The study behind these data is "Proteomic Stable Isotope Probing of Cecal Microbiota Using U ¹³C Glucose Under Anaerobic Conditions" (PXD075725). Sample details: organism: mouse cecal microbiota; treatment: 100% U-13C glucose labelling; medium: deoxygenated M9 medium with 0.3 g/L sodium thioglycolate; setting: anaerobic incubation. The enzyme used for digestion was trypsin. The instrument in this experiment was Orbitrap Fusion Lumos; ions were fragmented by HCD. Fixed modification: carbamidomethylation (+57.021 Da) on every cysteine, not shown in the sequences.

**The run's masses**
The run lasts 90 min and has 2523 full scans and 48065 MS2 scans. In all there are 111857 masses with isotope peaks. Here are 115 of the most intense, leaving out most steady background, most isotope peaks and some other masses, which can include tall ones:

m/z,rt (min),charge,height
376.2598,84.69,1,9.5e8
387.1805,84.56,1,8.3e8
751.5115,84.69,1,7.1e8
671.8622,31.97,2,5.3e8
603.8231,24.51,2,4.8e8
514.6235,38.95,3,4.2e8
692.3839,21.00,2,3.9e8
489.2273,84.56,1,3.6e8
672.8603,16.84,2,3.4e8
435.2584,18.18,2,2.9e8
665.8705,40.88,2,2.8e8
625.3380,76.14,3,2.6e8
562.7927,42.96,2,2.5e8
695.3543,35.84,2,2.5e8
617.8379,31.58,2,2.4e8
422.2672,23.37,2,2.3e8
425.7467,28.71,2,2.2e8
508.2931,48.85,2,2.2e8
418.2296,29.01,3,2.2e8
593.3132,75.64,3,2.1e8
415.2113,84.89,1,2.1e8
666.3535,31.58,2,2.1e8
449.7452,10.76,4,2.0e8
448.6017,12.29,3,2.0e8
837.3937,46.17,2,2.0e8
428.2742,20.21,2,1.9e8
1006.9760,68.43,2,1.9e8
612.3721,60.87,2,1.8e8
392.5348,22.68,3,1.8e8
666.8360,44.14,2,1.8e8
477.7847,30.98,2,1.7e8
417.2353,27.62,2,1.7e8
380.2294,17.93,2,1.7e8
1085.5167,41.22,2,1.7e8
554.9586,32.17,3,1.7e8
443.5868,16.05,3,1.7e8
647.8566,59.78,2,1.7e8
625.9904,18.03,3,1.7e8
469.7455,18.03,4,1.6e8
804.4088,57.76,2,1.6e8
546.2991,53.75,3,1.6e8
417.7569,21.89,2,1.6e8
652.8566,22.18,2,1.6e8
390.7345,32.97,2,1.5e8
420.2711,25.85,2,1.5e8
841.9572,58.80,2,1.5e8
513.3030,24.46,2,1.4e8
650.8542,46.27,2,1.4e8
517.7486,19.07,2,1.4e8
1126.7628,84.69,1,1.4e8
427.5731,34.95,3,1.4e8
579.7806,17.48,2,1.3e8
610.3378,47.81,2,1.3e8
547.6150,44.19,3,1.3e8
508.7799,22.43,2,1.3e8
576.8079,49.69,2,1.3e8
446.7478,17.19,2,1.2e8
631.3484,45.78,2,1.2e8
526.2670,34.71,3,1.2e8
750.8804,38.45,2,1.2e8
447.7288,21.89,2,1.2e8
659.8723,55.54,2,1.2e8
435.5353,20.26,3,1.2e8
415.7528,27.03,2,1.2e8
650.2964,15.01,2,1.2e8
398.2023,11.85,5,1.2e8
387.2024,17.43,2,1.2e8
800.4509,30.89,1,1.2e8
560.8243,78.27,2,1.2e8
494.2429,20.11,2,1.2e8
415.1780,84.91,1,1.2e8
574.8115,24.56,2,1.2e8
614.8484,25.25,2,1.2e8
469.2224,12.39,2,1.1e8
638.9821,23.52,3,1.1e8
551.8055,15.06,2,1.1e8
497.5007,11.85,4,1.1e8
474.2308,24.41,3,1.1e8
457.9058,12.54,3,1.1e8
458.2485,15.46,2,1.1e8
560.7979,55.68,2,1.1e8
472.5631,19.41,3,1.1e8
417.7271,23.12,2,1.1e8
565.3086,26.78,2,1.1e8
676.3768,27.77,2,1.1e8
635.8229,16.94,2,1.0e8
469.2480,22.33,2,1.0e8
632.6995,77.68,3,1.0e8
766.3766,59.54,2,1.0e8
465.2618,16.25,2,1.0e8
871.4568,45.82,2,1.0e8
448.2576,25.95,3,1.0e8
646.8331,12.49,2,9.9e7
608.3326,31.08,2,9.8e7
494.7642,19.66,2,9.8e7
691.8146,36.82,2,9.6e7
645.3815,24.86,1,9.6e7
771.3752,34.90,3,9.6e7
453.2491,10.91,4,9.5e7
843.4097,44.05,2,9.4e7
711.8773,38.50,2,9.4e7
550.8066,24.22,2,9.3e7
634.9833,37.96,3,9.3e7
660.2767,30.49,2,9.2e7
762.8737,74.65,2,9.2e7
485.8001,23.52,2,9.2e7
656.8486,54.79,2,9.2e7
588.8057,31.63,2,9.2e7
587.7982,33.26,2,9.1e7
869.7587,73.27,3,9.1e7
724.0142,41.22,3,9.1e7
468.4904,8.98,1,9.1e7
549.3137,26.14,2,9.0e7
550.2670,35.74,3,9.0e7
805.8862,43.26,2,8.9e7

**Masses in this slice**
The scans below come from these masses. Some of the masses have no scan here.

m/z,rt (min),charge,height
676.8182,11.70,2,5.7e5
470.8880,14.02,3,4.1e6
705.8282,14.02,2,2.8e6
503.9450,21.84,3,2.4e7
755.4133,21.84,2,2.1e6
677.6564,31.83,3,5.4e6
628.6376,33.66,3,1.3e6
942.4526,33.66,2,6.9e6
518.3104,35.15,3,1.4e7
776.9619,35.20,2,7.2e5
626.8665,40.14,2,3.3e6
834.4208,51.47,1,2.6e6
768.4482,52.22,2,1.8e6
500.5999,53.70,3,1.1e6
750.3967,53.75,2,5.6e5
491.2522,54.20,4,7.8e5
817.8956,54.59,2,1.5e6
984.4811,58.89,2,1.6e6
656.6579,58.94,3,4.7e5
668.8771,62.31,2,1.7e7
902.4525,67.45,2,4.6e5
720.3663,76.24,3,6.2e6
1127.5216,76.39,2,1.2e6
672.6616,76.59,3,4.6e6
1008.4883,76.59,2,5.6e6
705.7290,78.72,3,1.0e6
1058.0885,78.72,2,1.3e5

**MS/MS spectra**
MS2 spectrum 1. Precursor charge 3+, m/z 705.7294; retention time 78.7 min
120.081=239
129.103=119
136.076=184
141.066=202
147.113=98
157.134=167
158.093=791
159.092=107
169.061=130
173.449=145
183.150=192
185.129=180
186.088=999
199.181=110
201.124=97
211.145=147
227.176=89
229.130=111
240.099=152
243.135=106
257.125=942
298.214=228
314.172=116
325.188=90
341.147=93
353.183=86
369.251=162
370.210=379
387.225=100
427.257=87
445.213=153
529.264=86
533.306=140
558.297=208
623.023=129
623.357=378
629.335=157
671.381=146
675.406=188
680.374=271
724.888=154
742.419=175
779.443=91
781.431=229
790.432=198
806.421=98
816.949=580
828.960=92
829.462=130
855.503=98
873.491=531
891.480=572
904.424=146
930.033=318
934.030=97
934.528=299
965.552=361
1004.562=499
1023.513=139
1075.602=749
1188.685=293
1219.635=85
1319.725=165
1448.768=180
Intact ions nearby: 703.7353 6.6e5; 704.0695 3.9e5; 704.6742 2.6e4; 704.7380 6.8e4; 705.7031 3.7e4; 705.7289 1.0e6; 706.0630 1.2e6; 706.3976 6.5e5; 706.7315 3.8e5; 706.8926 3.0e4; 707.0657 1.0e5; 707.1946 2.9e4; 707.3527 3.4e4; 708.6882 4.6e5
Suggested sequence: NAALLAIEMLAITDASLKEK [secure]
Labelled peaks: 129.103: y1-H2O, 147.113: y1, 157.134: internal-AL-CO, 158.093: a2, 169.061: b2-NH3, 185.129: internal-AL, 186.088: b2, 199.181: internal-LL-CO, 201.124: internal-SL, 227.176: internal-LL, 229.130: a3, 240.099: b3-NH3, 243.135: internal-IE, 257.125: b3, 298.214: internal-ALL, 314.172: internal-AIE, 353.183: b4-NH3, 369.251: internal-AALL, 370.210: b4, 387.225: y3-NH3, 427.257: internal-LAIE, 445.213: internal-AIEM, 675.406: y6, 724.888: y13++, 781.431: y14++, 790.432: y7, 816.949: y15++, 873.491: y16++, 891.480: y8, 930.033: y17++, 965.552: y18++, 1004.562: y9, 1075.602: y10, 1188.685: y11, 1319.725: y12, 1448.768: y13

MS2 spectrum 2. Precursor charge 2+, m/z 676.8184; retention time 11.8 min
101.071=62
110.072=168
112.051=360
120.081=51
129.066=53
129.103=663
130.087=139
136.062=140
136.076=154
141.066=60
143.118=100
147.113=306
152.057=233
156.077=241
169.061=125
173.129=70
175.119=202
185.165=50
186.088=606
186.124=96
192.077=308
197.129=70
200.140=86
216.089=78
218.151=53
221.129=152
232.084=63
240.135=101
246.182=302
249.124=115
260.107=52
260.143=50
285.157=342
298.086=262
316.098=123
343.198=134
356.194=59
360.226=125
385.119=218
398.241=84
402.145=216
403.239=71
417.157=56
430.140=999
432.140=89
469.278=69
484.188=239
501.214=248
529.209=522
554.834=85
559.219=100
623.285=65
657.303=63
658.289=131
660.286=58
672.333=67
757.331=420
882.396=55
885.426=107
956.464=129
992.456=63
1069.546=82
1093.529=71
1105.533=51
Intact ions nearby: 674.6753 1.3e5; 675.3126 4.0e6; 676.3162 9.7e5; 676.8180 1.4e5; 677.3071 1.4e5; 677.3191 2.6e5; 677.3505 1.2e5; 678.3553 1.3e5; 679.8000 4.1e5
Suggested sequence: no peptide assigned

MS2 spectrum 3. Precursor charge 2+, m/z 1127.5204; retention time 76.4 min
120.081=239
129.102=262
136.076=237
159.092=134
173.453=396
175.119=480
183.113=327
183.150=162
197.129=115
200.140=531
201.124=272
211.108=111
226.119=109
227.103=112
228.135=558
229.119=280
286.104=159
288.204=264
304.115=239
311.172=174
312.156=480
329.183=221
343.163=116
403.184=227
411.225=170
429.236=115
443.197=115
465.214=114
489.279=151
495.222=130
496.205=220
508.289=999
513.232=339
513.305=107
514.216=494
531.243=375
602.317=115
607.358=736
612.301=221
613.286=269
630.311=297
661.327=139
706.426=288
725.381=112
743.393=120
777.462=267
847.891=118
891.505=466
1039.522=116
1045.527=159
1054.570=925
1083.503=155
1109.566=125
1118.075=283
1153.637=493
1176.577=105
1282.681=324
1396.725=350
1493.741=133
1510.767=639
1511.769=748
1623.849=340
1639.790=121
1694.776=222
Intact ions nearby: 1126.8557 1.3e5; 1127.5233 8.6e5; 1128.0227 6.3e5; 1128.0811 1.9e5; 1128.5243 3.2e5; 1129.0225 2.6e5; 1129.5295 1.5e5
Suggested sequence: VEVTMPEEYMGDVIGDLNSR [uncertain] / VEVTMPEEYMGDVIGDINSR [uncertain]
The I/L forms fit the peaks equally well.
Labelled peaks for the leading candidate: 136.076: Imm-Y, 175.119: y1, 201.124: a2, 211.108: b2-H2O, 229.119: b2, 411.225: b4-H2O, 429.236: b4, 489.279: y4, 661.327: y6, 847.891: y15++, 1045.527: y10, 1176.577: y11, 1694.776: y15

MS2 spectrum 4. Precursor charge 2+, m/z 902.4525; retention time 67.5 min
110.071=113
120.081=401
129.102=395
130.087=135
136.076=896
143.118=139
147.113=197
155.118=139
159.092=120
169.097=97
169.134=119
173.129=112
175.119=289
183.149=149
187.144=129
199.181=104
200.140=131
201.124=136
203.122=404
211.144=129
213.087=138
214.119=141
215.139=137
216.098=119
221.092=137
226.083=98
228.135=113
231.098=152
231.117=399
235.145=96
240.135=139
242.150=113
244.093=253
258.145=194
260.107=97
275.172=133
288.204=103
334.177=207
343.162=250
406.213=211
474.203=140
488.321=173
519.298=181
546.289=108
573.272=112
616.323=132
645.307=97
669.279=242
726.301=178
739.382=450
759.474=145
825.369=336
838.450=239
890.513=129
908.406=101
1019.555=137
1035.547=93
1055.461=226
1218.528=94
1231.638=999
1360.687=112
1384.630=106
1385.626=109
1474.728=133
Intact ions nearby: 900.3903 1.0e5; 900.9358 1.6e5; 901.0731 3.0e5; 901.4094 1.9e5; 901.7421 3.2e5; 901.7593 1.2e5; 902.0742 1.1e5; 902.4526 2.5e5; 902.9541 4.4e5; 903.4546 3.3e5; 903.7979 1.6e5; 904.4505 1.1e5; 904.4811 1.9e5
Suggested sequence: VMVNEPDEMSAISILR [secure]
Labelled peaks: 175.119: y1, 203.122: a2, 231.117: b2, 288.204: y2, 343.162: internal-VNE, 474.203: internal-MVNE, 488.321: y4, 573.272: b5, 616.323: y11++, 759.474: y7, 890.513: y8, 1019.555: y9, 1231.638: y11, 1360.687: y12, 1474.728: y13

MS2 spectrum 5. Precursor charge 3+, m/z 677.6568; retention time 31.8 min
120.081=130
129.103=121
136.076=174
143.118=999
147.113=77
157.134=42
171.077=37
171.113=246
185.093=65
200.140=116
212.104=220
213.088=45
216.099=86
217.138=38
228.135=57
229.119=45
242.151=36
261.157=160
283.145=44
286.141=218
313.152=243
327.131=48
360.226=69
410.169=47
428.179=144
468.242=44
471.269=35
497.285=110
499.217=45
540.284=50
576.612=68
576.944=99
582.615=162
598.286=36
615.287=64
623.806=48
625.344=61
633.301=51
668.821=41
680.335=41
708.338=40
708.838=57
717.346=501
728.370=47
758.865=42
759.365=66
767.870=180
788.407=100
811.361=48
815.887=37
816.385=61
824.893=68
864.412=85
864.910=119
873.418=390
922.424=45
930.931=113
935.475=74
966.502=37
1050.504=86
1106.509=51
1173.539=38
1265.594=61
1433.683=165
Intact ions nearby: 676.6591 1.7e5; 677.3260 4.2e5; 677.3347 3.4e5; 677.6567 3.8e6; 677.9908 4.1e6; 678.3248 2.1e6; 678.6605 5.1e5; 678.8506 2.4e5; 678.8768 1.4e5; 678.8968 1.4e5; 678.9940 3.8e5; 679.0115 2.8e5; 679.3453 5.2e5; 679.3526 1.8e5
Suggested sequence: GIDPNTPASQDFYQHVNK [secure]
Labelled peaks: 120.081: Imm-F, 129.103: y1-H2O, 136.076: Imm-Y, 143.118: a2, 147.113: y1, 171.113: b2, 185.093: internal-DP-CO, 212.104: internal-PN, 213.088: internal-DP, 216.099: internal-NT, 229.119: internal-ID, 261.157: y2, 286.141: b3, 313.152: internal-PNT, 327.131: internal-DPN, 360.226: y3, 428.179: internal-DPNT, 468.242: y7++, 497.285: y4, 499.217: internal-PASQD, 582.615: y15+++, 598.286: b6, 625.344: y5, 633.301: y10++, 668.821: y11++, 708.338: y12-H2O++, 708.838: y12-NH3++, 717.346: y12++, 758.865: y13-H2O++, 759.365: y13-H2O++ 13C, 767.870: y13++, 788.407: y6, 815.887: y14-H2O++, 816.385: y14-NH3++, 824.893: y14++, 864.412: y15-H2O++, 864.910: y15-NH3++, 873.418: y15++, 922.424: y16-NH3++, 930.931: y16++, 935.475: y7, 1050.504: y8, 1265.594: y10, 1433.683: y12

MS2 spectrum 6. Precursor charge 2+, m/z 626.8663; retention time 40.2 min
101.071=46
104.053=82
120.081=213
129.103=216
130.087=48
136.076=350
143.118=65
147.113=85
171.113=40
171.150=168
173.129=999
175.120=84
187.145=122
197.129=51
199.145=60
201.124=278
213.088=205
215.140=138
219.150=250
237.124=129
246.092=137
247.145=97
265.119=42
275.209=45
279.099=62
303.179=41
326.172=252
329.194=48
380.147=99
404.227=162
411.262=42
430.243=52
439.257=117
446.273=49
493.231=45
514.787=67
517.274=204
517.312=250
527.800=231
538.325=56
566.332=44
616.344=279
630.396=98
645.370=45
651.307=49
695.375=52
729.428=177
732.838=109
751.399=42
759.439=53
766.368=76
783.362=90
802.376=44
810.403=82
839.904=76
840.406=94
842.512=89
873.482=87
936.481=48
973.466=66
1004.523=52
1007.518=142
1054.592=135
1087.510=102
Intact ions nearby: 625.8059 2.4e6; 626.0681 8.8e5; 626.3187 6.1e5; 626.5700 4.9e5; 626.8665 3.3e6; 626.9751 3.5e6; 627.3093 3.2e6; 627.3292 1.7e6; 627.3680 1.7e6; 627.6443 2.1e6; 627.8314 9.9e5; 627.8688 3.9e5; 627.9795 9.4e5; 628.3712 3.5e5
Suggested sequence: VVPDIIVSTPGR [secure]
Labelled peaks: 171.150: a2, 175.120: y1, 199.145: b2, 329.194: y3, 430.243: y4, 517.274: y5, 527.800: y10++, 616.344: y6, 729.428: y7, 842.512: y8, 1054.592: y10

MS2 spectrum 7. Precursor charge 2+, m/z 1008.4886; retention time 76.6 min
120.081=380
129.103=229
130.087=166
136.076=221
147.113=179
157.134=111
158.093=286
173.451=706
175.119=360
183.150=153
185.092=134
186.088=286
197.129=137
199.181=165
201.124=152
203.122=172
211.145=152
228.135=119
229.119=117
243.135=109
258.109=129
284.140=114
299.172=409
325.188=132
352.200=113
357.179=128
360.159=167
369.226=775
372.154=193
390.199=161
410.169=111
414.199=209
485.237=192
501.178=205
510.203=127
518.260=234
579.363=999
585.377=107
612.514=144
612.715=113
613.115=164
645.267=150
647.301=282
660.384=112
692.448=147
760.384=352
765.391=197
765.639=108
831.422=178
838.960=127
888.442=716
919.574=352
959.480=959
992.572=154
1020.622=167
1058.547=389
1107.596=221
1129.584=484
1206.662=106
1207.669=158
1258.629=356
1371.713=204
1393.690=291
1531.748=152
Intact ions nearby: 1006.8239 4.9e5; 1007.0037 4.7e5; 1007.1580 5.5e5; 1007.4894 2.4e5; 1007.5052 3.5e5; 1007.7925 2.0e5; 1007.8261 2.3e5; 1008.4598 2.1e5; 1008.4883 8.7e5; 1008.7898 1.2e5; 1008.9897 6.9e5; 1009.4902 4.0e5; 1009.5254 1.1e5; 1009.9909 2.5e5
Suggested sequence: NALDACLEAVAGALEQNEK [secure]
Labelled peaks: 129.103: y1-H2O, 130.087: y1-NH3, 147.113: y1, 158.093: a2, 186.088: b2, 201.124: internal-LD-CO, 228.135: internal-VAG, 229.119: internal-LD, 243.135: internal-LE, 258.109: internal-EQ, 299.172: b3, 372.154: internal-EQN, 390.199: y3, 414.199: b4, 485.237: b5, 518.260: y4, 645.267: b6, 647.301: y5, 760.384: y6, 831.422: y7, 888.442: y8, 959.480: y9, 1058.547: y10, 1129.584: y11, 1258.629: y12, 1371.713: y13, 1531.748: y14

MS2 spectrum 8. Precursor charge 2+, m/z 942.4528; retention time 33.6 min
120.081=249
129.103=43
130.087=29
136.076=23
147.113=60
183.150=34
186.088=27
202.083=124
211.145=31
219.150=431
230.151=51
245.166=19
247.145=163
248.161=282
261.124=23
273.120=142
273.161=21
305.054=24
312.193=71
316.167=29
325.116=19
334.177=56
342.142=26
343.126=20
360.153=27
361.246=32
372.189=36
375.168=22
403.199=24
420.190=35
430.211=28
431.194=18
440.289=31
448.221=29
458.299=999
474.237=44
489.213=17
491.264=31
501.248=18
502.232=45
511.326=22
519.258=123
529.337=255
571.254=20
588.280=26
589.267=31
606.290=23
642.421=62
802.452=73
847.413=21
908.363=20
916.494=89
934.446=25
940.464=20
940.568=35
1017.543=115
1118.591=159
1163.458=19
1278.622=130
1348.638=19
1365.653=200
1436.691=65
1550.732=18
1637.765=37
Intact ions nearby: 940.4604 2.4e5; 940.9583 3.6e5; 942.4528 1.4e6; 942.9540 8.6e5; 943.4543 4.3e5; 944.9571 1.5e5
Suggested sequence: FVSNASCTTNCLAPITK [secure]
Labelled peaks: 120.081: Imm-F, 129.103: y1-H2O, 130.087: y1-NH3, 147.113: y1, 183.150: internal-PI-CO, 186.088: internal-NA, 202.083: internal-SN, 211.145: internal-PI, 219.150: a2, 230.151: y2-H2O, 247.145: b2, 248.161: y2, 273.120: internal-SNA, 312.193: internal-PIT, 316.167: b3-H2O, 334.177: b3, 360.153: internal-SNAS, 361.246: y3, 372.189: internal-VSNA, 430.211: b4-H2O, 431.194: b4-NH3, 440.289: y4-H2O, 448.221: b4, 458.299: y4, 489.213: internal-TNCL, 491.264: a5, 501.248: b5-H2O, 502.232: b5-NH3, 511.326: y5-H2O, 519.258: b5, 529.337: y5, 588.280: b6-H2O, 589.267: b6-NH3, 606.290: b6, 642.421: y6, 802.452: y7, 916.494: y8, 1017.543: y9, 1118.591: y10, 1278.622: y11, 1348.638: y12-NH3, 1365.653: y12, 1436.691: y13, 1550.732: y14, 1637.765: y15

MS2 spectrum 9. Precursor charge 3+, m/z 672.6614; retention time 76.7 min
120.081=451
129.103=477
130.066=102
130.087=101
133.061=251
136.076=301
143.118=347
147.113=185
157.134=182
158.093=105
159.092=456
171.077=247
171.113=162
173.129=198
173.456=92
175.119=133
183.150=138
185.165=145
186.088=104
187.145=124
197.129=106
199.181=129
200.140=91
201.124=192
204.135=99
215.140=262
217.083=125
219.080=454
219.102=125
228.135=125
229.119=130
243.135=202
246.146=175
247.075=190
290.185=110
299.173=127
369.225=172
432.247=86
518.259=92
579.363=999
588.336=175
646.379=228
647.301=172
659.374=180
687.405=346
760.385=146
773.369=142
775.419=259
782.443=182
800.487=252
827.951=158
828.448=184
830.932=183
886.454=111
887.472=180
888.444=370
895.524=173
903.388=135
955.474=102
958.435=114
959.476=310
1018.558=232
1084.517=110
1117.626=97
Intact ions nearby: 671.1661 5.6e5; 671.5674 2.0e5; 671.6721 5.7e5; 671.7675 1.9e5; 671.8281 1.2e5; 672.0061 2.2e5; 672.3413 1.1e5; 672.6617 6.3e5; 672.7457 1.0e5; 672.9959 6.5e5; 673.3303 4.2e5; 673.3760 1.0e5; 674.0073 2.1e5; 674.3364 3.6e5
Same neutral mass as scan 7, at another charge and at about the same time. The peaks in common include that scan's b2, b3, y1, y4, y5, y6, y8 and y9.
Suggested sequence: NALDACLEAVAGALEQNEK [secure]
Labelled peaks: 129.103: y1-H2O, 130.087: y1-NH3, 147.113: y1, 158.093: a2, 186.088: b2, 299.173: b3, 518.259: y4, 647.301: y5, 760.385: y6, 888.444: y8, 958.435: b9, 959.476: y9

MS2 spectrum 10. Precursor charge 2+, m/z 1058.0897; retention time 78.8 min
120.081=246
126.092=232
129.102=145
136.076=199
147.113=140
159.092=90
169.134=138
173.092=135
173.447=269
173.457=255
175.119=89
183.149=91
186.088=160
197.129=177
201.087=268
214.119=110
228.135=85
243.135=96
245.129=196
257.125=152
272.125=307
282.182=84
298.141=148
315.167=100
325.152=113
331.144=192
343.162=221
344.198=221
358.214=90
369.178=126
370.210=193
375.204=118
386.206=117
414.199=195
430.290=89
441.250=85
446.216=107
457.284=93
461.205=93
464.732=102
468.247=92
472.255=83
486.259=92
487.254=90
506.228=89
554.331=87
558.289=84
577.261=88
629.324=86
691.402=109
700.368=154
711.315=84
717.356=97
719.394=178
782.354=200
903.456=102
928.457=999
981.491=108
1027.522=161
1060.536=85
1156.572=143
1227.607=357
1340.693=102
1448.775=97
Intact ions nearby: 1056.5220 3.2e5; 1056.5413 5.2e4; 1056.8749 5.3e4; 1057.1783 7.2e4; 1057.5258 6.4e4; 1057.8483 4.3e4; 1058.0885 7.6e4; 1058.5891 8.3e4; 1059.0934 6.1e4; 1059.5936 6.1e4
Same neutral mass as scan 1, in a different charge state and at about the same time. Recurring here: that scan's b2, b3, b4, y1 and y13.
Suggested sequence: NAALLAIEMLAITDASLKEK [probable]
Labelled peaks: 129.102: y1-H2O, 147.113: y1, 186.088: b2, 257.125: b3, 370.210: b4, 554.331: b6, 1448.775: y13

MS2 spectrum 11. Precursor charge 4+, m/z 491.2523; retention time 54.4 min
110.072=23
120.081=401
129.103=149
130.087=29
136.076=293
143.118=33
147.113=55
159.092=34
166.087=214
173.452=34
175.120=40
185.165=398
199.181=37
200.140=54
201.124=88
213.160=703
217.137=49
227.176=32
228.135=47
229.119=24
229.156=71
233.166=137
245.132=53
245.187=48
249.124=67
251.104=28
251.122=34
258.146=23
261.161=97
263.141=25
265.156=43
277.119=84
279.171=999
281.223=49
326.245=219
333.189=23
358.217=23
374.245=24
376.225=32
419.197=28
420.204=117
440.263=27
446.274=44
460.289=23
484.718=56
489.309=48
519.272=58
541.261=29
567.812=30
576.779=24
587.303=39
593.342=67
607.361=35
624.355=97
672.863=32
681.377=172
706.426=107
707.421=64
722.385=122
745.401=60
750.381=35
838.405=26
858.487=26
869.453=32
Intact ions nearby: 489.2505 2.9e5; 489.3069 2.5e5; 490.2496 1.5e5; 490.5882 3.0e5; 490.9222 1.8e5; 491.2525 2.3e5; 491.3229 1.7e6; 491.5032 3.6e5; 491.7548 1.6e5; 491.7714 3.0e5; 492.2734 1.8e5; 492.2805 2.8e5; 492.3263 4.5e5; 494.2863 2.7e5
Suggested sequence: YDDPNRPFVLGSLFHGK [uncertain]
Labelled peaks: 110.072: Imm-H, 120.081: Imm-F, 129.103: y1-H2O, 130.087: y1-NH3, 136.076: Imm-Y, 147.113: y1, 201.124: y5+++, 251.104: a2, 745.401: y7, 858.487: y8
Another precursor seems to contribute: LFDFVVSR (2+, m/z 491.77): 175.120: y1, 261.161: b2, 460.289: y4, 607.361: y5, 722.385: y6, 869.453: y7

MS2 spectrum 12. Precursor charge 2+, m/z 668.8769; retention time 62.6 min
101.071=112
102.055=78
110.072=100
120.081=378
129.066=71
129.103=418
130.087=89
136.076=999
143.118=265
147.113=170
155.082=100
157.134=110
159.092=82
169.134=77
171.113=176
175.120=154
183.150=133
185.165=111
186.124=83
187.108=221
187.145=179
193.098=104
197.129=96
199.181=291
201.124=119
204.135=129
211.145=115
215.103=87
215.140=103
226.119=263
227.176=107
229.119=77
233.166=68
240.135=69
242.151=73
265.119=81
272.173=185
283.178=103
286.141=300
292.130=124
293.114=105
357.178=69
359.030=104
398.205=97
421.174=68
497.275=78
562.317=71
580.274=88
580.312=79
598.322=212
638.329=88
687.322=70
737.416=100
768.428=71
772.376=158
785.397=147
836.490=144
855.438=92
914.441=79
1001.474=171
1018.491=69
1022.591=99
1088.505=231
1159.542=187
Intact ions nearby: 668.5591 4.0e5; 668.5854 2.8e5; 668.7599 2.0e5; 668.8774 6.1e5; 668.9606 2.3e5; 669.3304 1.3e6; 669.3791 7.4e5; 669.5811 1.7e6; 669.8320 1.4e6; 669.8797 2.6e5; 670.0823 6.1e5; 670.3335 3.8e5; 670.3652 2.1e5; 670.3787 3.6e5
Suggested sequence: GSVASVVYNTLVK [probable]
Labelled peaks: 129.103: y1-H2O, 130.087: y1-NH3, 136.076: Imm-Y, 147.113: y1, 226.119: b3-H2O, 737.416: y6, 836.490: y7, 1022.591: y9
Another precursor seems to contribute: AGYEPGKDVTIGLDVASSEFYRDGK (4+, m/z 669.33): 129.066: b2, 204.135: y2, 292.130: b3, 421.174: b4, 638.329: y5, 785.397: y6, 914.441: y7, 1001.474: y8, 1088.505: y9, 1159.542: y10

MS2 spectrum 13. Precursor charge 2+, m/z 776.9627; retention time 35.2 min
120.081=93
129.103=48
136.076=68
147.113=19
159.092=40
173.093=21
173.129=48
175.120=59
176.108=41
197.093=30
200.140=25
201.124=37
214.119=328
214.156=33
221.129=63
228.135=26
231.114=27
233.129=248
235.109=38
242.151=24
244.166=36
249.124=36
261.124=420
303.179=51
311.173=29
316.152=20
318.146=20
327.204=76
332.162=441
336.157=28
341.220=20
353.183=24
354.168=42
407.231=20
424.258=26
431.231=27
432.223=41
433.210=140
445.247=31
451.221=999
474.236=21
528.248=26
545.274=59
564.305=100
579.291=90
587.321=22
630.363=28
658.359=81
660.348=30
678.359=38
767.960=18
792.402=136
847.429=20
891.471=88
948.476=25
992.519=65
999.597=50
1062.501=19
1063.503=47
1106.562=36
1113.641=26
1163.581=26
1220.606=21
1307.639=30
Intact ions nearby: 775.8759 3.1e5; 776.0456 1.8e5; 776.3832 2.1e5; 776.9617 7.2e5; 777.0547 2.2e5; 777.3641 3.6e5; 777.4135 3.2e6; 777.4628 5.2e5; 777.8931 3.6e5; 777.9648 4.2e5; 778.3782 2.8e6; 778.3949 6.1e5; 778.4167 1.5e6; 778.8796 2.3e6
Suggested sequence: QIVVNPNTIASIKR [probable]
Labelled peaks: 175.120: y1, 214.156: a2, 242.151: b2, 341.220: b3, 767.960: precursor-H2O++, 999.597: y9, 1113.641: y10

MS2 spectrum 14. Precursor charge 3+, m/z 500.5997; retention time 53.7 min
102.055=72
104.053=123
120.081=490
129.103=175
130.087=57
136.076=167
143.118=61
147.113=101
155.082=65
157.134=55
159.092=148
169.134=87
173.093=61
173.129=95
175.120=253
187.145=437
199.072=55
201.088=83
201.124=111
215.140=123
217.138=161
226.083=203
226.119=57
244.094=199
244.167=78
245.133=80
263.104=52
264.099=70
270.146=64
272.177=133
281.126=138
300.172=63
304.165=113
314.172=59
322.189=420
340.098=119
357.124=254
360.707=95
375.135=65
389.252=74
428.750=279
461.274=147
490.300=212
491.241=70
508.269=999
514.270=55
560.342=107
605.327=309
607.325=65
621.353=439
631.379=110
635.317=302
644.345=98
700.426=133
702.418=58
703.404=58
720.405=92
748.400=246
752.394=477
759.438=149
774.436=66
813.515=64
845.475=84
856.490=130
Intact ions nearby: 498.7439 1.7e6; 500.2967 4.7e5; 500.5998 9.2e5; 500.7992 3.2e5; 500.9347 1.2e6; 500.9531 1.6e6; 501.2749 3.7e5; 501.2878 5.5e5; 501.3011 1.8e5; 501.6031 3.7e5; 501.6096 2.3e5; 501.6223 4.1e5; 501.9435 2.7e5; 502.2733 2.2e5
Suggested sequence: SDRLYIFDTTLR [secure]
Labelled peaks: 120.081: Imm-F, 136.076: Imm-Y, 175.120: y1, 389.252: y3, 490.300: y4, 605.327: y5, 607.325: a5, 635.317: b5, 720.405: a6, 748.400: b6, 752.394: y6
Another precursor seems to contribute: IMLSSLPGAAVSQVK (3+, m/z 500.95): 147.113: y1, 245.133: b2, 461.274: y4, 560.342: y5, 631.379: y6, 702.418: y7, 759.438: y8, 856.490: y9

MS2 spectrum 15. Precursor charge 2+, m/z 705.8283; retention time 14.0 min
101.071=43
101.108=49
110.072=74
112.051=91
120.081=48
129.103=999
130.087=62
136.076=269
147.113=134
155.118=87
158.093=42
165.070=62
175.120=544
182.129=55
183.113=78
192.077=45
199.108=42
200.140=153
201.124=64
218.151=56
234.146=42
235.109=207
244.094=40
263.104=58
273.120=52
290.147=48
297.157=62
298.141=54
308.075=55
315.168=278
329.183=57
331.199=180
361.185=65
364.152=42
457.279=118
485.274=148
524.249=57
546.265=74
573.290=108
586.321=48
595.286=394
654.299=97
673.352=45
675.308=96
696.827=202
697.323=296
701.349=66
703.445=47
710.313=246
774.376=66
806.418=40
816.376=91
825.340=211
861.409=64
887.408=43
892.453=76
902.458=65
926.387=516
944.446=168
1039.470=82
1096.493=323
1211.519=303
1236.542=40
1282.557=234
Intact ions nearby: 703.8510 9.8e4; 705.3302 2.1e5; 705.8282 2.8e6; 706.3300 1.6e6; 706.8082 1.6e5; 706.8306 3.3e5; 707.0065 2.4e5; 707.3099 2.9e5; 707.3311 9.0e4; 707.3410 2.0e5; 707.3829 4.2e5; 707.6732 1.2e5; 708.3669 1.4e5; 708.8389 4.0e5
Suggested sequence: KADGLTDDAYADR [secure]
Labelled peaks: 101.108: a1, 136.076: Imm-Y, 158.093: y1-NH3, 175.120: y1, 182.129: b2-H2O, 183.113: b2-NH3, 200.140: b2, 235.109: internal-AY, 244.094: internal-ADG, 273.120: y2-NH3, 290.147: y2, 297.157: b3-H2O, 298.141: b3-NH3, 315.168: b3, 361.185: y3, 457.279: a5, 485.274: b5, 524.249: y4, 586.321: b6, 595.286: y5, 673.352: a7, 696.827: precursor-H2O++, 697.323: precursor-NH3++, 701.349: b7, 710.313: y6, 816.376: b8, 825.340: y7, 887.408: b9, 926.387: y8, 1039.470: y9, 1096.493: y10, 1211.519: y11, 1236.542: b12, 1282.557: y12

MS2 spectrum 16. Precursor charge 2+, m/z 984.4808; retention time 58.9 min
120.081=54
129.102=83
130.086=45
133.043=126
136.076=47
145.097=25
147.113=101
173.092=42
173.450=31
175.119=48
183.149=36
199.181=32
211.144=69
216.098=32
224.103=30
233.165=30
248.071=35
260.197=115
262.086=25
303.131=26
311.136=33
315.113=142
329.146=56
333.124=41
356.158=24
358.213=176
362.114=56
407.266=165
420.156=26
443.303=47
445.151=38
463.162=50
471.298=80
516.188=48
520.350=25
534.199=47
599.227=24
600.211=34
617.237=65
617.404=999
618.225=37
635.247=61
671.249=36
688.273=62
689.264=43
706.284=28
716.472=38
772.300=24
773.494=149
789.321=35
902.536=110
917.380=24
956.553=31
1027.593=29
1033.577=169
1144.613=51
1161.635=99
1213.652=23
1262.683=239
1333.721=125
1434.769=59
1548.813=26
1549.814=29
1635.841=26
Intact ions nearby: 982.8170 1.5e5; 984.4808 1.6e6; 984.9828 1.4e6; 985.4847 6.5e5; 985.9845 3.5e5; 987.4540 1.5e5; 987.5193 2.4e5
Suggested sequence: ATCSNTATQMEGVPLFIK [secure]
Labelled peaks: 120.081: Imm-F, 129.102: y1-H2O, 130.086: y1-NH3, 133.043: Imm-C(cam), 145.097: a2, 147.113: y1, 173.092: b2, 183.149: internal-PL-CO, 211.144: internal-PL, 216.098: internal-NT, 248.071: internal-CS, 260.197: y2, 262.086: internal-TC, 303.131: internal-SNT, 315.113: b3-H2O, 333.124: b3, 358.213: internal-PLF, 362.114: internal-CSN, 407.266: y3, 420.156: b4, 463.162: internal-TCSN, 471.298: internal-PLFI, 516.188: b5-H2O, 520.350: y4, 534.199: b5, 617.237: b6-H2O, 617.404: y5, 618.225: b6-NH3, 635.247: b6, 688.273: b7-H2O, 706.284: b7, 716.472: y6, 773.494: y7, 789.321: b8-H2O, 902.536: y8, 917.380: b9-H2O, 1033.577: y9, 1144.613: y10-NH3, 1161.635: y10, 1262.683: y11, 1333.721: y12, 1434.769: y13, 1548.813: y14, 1549.814: y14 13C, 1635.841: y15

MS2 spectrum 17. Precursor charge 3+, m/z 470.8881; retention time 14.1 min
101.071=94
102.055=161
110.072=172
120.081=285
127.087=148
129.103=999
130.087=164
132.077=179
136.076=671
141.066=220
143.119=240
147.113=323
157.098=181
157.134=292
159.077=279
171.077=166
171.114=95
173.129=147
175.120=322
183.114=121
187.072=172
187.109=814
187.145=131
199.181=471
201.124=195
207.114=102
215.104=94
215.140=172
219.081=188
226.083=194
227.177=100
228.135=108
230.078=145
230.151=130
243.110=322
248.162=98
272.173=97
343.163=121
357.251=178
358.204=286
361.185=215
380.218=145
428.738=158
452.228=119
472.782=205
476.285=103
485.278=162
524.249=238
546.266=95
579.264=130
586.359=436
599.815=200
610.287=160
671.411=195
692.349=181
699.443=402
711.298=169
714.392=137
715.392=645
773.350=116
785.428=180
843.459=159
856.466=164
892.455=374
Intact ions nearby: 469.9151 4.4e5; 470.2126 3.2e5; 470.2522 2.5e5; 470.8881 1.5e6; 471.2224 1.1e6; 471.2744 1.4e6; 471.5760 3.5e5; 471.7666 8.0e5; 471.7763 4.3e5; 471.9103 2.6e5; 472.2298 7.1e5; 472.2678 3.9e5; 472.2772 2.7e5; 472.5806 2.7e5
The same neutral mass as scan 15, at another charge and at about the same time. Shared peaks include scan 15's b5, y1, y3 and y4.
Suggested sequence: KADGLTDDAYADR [probable]
Labelled peaks: 136.076: Imm-Y, 175.120: y1, 183.114: b2-NH3, 361.185: y3, 485.278: b5, 524.249: y4

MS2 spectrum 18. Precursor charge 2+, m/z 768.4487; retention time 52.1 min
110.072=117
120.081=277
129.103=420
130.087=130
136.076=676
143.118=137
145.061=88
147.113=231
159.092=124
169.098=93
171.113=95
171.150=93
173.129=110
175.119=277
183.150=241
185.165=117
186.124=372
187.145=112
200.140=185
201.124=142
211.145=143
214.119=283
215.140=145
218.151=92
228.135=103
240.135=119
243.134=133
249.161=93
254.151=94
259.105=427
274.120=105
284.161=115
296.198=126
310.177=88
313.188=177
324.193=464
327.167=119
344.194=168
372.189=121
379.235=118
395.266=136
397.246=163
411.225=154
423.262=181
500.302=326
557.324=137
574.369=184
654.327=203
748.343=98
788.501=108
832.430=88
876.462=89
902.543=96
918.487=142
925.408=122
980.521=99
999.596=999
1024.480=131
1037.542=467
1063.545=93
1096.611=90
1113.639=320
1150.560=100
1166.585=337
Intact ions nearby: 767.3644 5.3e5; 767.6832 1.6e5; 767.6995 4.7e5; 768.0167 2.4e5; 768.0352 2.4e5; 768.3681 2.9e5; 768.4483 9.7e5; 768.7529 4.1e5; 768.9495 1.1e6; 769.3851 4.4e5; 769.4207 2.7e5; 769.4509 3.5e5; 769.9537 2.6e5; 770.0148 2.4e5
Compared with scan 13, this peptide measures about 17.03 Da lighter. Recurring here: that scan's y1, y9 and y10. Shifted by that mass: scan 13's b3 to 324.193.
Suggested sequence: [Gln->pyro-Glu]-QIVVNPNTIASIKR [secure]
Labelled peaks: 175.119: y1, 296.198: a3, 313.188: internal-VVN, 324.193: b3, 395.266: a4, 423.262: b4, 500.302: y9++, 557.324: y10++, 574.369: y5, 788.501: y7, 832.430: b8-NH3, 902.543: y8, 999.596: y9, 1096.611: y10-NH3, 1113.639: y10
Another precursor seems to contribute: SGNIEGGGVLGWTYK (2+, m/z 769.39): 145.061: b2, 147.113: y1, 259.105: b3, 310.177: y2, 372.189: b4, 411.225: y3, 654.327: y5, 980.521: y9, 1037.542: y10, 1166.585: y11

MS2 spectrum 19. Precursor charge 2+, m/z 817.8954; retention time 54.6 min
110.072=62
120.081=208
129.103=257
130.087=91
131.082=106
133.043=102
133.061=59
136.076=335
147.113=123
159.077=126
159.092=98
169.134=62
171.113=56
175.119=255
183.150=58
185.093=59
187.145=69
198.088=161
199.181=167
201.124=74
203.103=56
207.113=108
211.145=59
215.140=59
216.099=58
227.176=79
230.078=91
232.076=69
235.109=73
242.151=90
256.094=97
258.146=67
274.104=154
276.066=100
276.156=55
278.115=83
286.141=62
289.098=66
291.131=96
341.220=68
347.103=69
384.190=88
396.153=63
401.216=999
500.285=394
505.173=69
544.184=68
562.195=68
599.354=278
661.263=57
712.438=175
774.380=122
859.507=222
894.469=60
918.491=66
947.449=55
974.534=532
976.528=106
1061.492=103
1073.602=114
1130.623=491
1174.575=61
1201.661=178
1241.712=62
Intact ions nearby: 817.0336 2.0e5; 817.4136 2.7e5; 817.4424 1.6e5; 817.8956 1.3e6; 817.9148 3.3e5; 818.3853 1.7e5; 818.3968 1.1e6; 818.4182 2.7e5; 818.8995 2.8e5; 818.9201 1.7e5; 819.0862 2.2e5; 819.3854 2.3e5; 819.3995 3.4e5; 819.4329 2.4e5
Suggested sequence: SADCAGVDFIVVPER [secure]
Labelled peaks: 120.081: Imm-F, 131.082: a2, 133.043: Imm-C(cam), 159.077: b2, 175.119: y1, 232.076: internal-CA, 256.094: b3-H2O, 274.104: b3, 276.066: internal-DC, 289.098: internal-CAG, 347.103: internal-ADC, 384.190: y3-NH3, 401.216: y3, 500.285: y4, 505.173: b5, 544.184: b6-H2O, 562.195: b6, 599.354: y5, 661.263: b7, 712.438: y6, 774.380: y14++, 859.507: y7, 974.534: y8, 1073.602: y9, 1130.623: y10, 1201.661: y11

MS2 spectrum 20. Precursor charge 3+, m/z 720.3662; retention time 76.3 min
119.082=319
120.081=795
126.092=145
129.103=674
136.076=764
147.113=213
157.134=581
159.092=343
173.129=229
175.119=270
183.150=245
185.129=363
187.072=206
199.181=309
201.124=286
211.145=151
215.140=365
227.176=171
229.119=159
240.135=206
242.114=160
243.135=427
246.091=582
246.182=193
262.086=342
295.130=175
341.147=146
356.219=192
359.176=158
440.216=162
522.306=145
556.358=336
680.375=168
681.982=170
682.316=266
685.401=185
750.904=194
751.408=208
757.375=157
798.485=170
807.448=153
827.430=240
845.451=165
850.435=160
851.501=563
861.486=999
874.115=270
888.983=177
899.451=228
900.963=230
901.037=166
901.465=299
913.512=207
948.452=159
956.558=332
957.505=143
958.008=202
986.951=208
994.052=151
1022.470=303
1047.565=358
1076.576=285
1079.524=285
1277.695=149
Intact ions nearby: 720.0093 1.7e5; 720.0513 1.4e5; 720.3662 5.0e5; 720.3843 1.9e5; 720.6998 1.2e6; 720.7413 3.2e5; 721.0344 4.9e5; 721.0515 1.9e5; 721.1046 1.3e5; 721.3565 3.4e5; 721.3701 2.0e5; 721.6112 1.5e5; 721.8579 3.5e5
Suggested sequence: MNLFDVYSLYDIEPVRGK [secure]
Labelled peaks: 120.081: Imm-F, 129.103: y1-H2O, 136.076: Imm-Y, 147.113: y1, 246.091: b2, 359.176: b3, 556.358: y5, 685.401: y6, 798.485: y7, 827.430: y14++, 900.963: y15++, 901.465: y15++ 13C, 913.512: y8, 957.505: y16++, 958.008: y16++ 13C, 1076.576: y9

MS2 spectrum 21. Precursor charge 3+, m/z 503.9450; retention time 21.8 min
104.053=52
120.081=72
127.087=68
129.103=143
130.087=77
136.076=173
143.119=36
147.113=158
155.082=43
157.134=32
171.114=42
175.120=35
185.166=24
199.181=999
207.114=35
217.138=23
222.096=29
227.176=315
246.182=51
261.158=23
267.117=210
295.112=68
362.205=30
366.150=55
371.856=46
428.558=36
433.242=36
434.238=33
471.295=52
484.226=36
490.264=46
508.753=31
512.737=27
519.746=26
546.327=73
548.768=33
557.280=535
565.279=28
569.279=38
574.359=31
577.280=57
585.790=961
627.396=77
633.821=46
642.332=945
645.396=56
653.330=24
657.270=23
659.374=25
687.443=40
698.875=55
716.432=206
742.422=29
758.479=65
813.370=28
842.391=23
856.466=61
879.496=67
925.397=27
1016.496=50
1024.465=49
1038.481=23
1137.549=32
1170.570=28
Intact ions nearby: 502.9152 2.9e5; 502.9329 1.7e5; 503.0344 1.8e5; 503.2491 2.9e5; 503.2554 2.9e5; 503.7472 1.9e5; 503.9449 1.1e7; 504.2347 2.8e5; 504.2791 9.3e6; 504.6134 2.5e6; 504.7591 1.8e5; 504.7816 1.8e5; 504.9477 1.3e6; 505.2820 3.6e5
Suggested sequence: LIIGPCNDRPGAVK [secure]
Labelled peaks: 127.087: internal-GP-CO, 129.103: y1-H2O, 130.087: y1-NH3, 143.119: internal-IG-CO, 147.113: y1, 155.082: internal-GP, 171.114: internal-IG, 199.181: a2, 227.176: b2, 246.182: y2, 428.558: y12+++, 471.295: y5, 508.753: y9++, 548.768: y10-NH3++, 557.280: y10++, 577.280: y11-NH3++, 585.790: y11++, 627.396: y6, 633.821: y12-NH3++, 642.332: y12++, 698.875: y13++, 742.422: y7, 856.466: y8, 1016.496: y9, 1170.570: y11

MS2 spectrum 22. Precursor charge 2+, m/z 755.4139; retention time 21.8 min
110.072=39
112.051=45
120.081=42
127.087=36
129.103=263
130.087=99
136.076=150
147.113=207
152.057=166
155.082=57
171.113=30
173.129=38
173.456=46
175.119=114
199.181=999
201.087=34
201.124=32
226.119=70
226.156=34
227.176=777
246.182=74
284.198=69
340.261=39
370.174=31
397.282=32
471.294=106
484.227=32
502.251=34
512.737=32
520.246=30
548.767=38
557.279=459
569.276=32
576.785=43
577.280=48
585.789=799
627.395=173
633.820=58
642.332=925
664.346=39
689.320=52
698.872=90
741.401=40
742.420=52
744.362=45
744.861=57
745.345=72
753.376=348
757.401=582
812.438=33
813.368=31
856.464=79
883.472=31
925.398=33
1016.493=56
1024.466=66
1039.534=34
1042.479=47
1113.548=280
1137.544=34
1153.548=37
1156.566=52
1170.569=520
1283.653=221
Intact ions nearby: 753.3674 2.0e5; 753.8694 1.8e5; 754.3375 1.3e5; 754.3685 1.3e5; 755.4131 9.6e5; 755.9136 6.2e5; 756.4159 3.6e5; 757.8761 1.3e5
The same neutral mass as scan 21, at another charge and at about the same time. The peaks in common include scan 21's y7, y8, y9, y10++, y11, y11++, y12++ and y13++.
Suggested sequence: LIIGPCNDRPGAVK [secure]
Labelled peaks: 127.087: internal-GP-CO, 129.103: y1-H2O, 130.087: y1-NH3, 147.113: y1, 155.082: internal-GP, 171.113: internal-IG, 199.181: a2, 226.119: internal-PGA, 227.176: b2, 246.182: y2, 284.198: internal-IIG, 340.261: b3, 397.282: b4, 471.294: y5, 548.767: y10-NH3++, 557.279: y10++, 576.785: y11-H2O++, 577.280: y11-NH3++, 585.789: y11++, 627.395: y6, 633.820: y12-NH3++, 642.332: y12++, 698.872: y13++, 742.420: y7, 856.464: y8, 1016.493: y9, 1039.534: b9, 1113.548: y10, 1153.548: y11-NH3, 1170.569: y11, 1283.653: y12

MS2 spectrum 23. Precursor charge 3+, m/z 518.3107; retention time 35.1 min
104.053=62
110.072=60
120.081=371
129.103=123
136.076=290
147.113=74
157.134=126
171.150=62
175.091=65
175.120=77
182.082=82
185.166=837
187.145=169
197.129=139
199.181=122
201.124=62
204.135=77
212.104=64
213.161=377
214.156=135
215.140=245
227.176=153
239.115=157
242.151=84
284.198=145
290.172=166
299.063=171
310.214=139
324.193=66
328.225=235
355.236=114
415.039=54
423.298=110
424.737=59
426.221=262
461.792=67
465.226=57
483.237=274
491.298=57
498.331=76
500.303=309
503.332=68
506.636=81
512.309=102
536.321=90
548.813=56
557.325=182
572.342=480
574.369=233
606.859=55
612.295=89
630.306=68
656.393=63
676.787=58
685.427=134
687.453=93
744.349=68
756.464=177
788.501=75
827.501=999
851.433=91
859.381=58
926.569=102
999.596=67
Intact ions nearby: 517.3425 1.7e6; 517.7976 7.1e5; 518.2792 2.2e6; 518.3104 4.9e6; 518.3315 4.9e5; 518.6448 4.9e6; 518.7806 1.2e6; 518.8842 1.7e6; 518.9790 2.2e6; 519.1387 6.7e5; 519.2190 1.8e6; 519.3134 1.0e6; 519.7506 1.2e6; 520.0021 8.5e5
The same neutral mass as scan 13, at another charge and at about the same time. Recurring here: that scan's b2, y1 and y9.
Suggested sequence: QIVVNPNTIASIKR [secure]
Labelled peaks: 175.120: y1, 214.156: a2, 242.151: b2, 324.193: b3-NH3, 491.298: y9-H2O++, 500.303: y9++, 503.332: y4, 512.309: precursor-H2O+++, 536.321: b5-H2O, 548.813: y10-NH3++, 557.325: y10++, 574.369: y5, 606.859: y11++, 656.393: y12++, 687.453: y6, 788.501: y7, 999.596: y9

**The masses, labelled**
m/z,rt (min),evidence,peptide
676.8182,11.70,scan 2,unlabelled
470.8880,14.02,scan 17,KADGLTDDAYADR
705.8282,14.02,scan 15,KADGLTDDAYADR
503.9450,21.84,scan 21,LIIGPCNDRPGAVK
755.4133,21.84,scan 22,LIIGPCNDRPGAVK
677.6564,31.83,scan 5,GIDPNTPASQDFYQHVNK
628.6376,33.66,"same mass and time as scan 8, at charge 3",FVSNASCTTNCLAPITK
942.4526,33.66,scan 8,FVSNASCTTNCLAPITK
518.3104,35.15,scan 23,QIVVNPNTIASIKR
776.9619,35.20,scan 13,QIVVNPNTIASIKR
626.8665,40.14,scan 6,VVPDIIVSTPGR
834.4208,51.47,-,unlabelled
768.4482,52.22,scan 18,[Gln->pyro-Glu]-QIVVNPNTIASIKR
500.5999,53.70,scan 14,SDRLYIFDTTLR
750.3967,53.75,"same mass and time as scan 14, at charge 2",SDRLYIFDTTLR
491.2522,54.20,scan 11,YDDPNRPFVLGSLFHGK (uncertain)
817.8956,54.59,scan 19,SADCAGVDFIVVPER
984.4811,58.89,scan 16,ATCSNTATQMEGVPLFIK
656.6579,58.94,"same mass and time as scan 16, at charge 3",ATCSNTATQMEGVPLFIK
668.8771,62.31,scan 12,GSVASVVYNTLVK
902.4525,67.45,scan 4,VMVNEPDEMSAISILR
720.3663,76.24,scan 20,MNLFDVYSLYDIEPVRGK
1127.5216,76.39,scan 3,VEVTMPEEYMGDVIGDLNSR (I or L uncertain)
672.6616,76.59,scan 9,NALDACLEAVAGALEQNEK
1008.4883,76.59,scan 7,NALDACLEAVAGALEQNEK
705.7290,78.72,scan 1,NAALLAIEMLAITDASLKEK
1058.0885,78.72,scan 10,NAALLAIEMLAITDASLKEK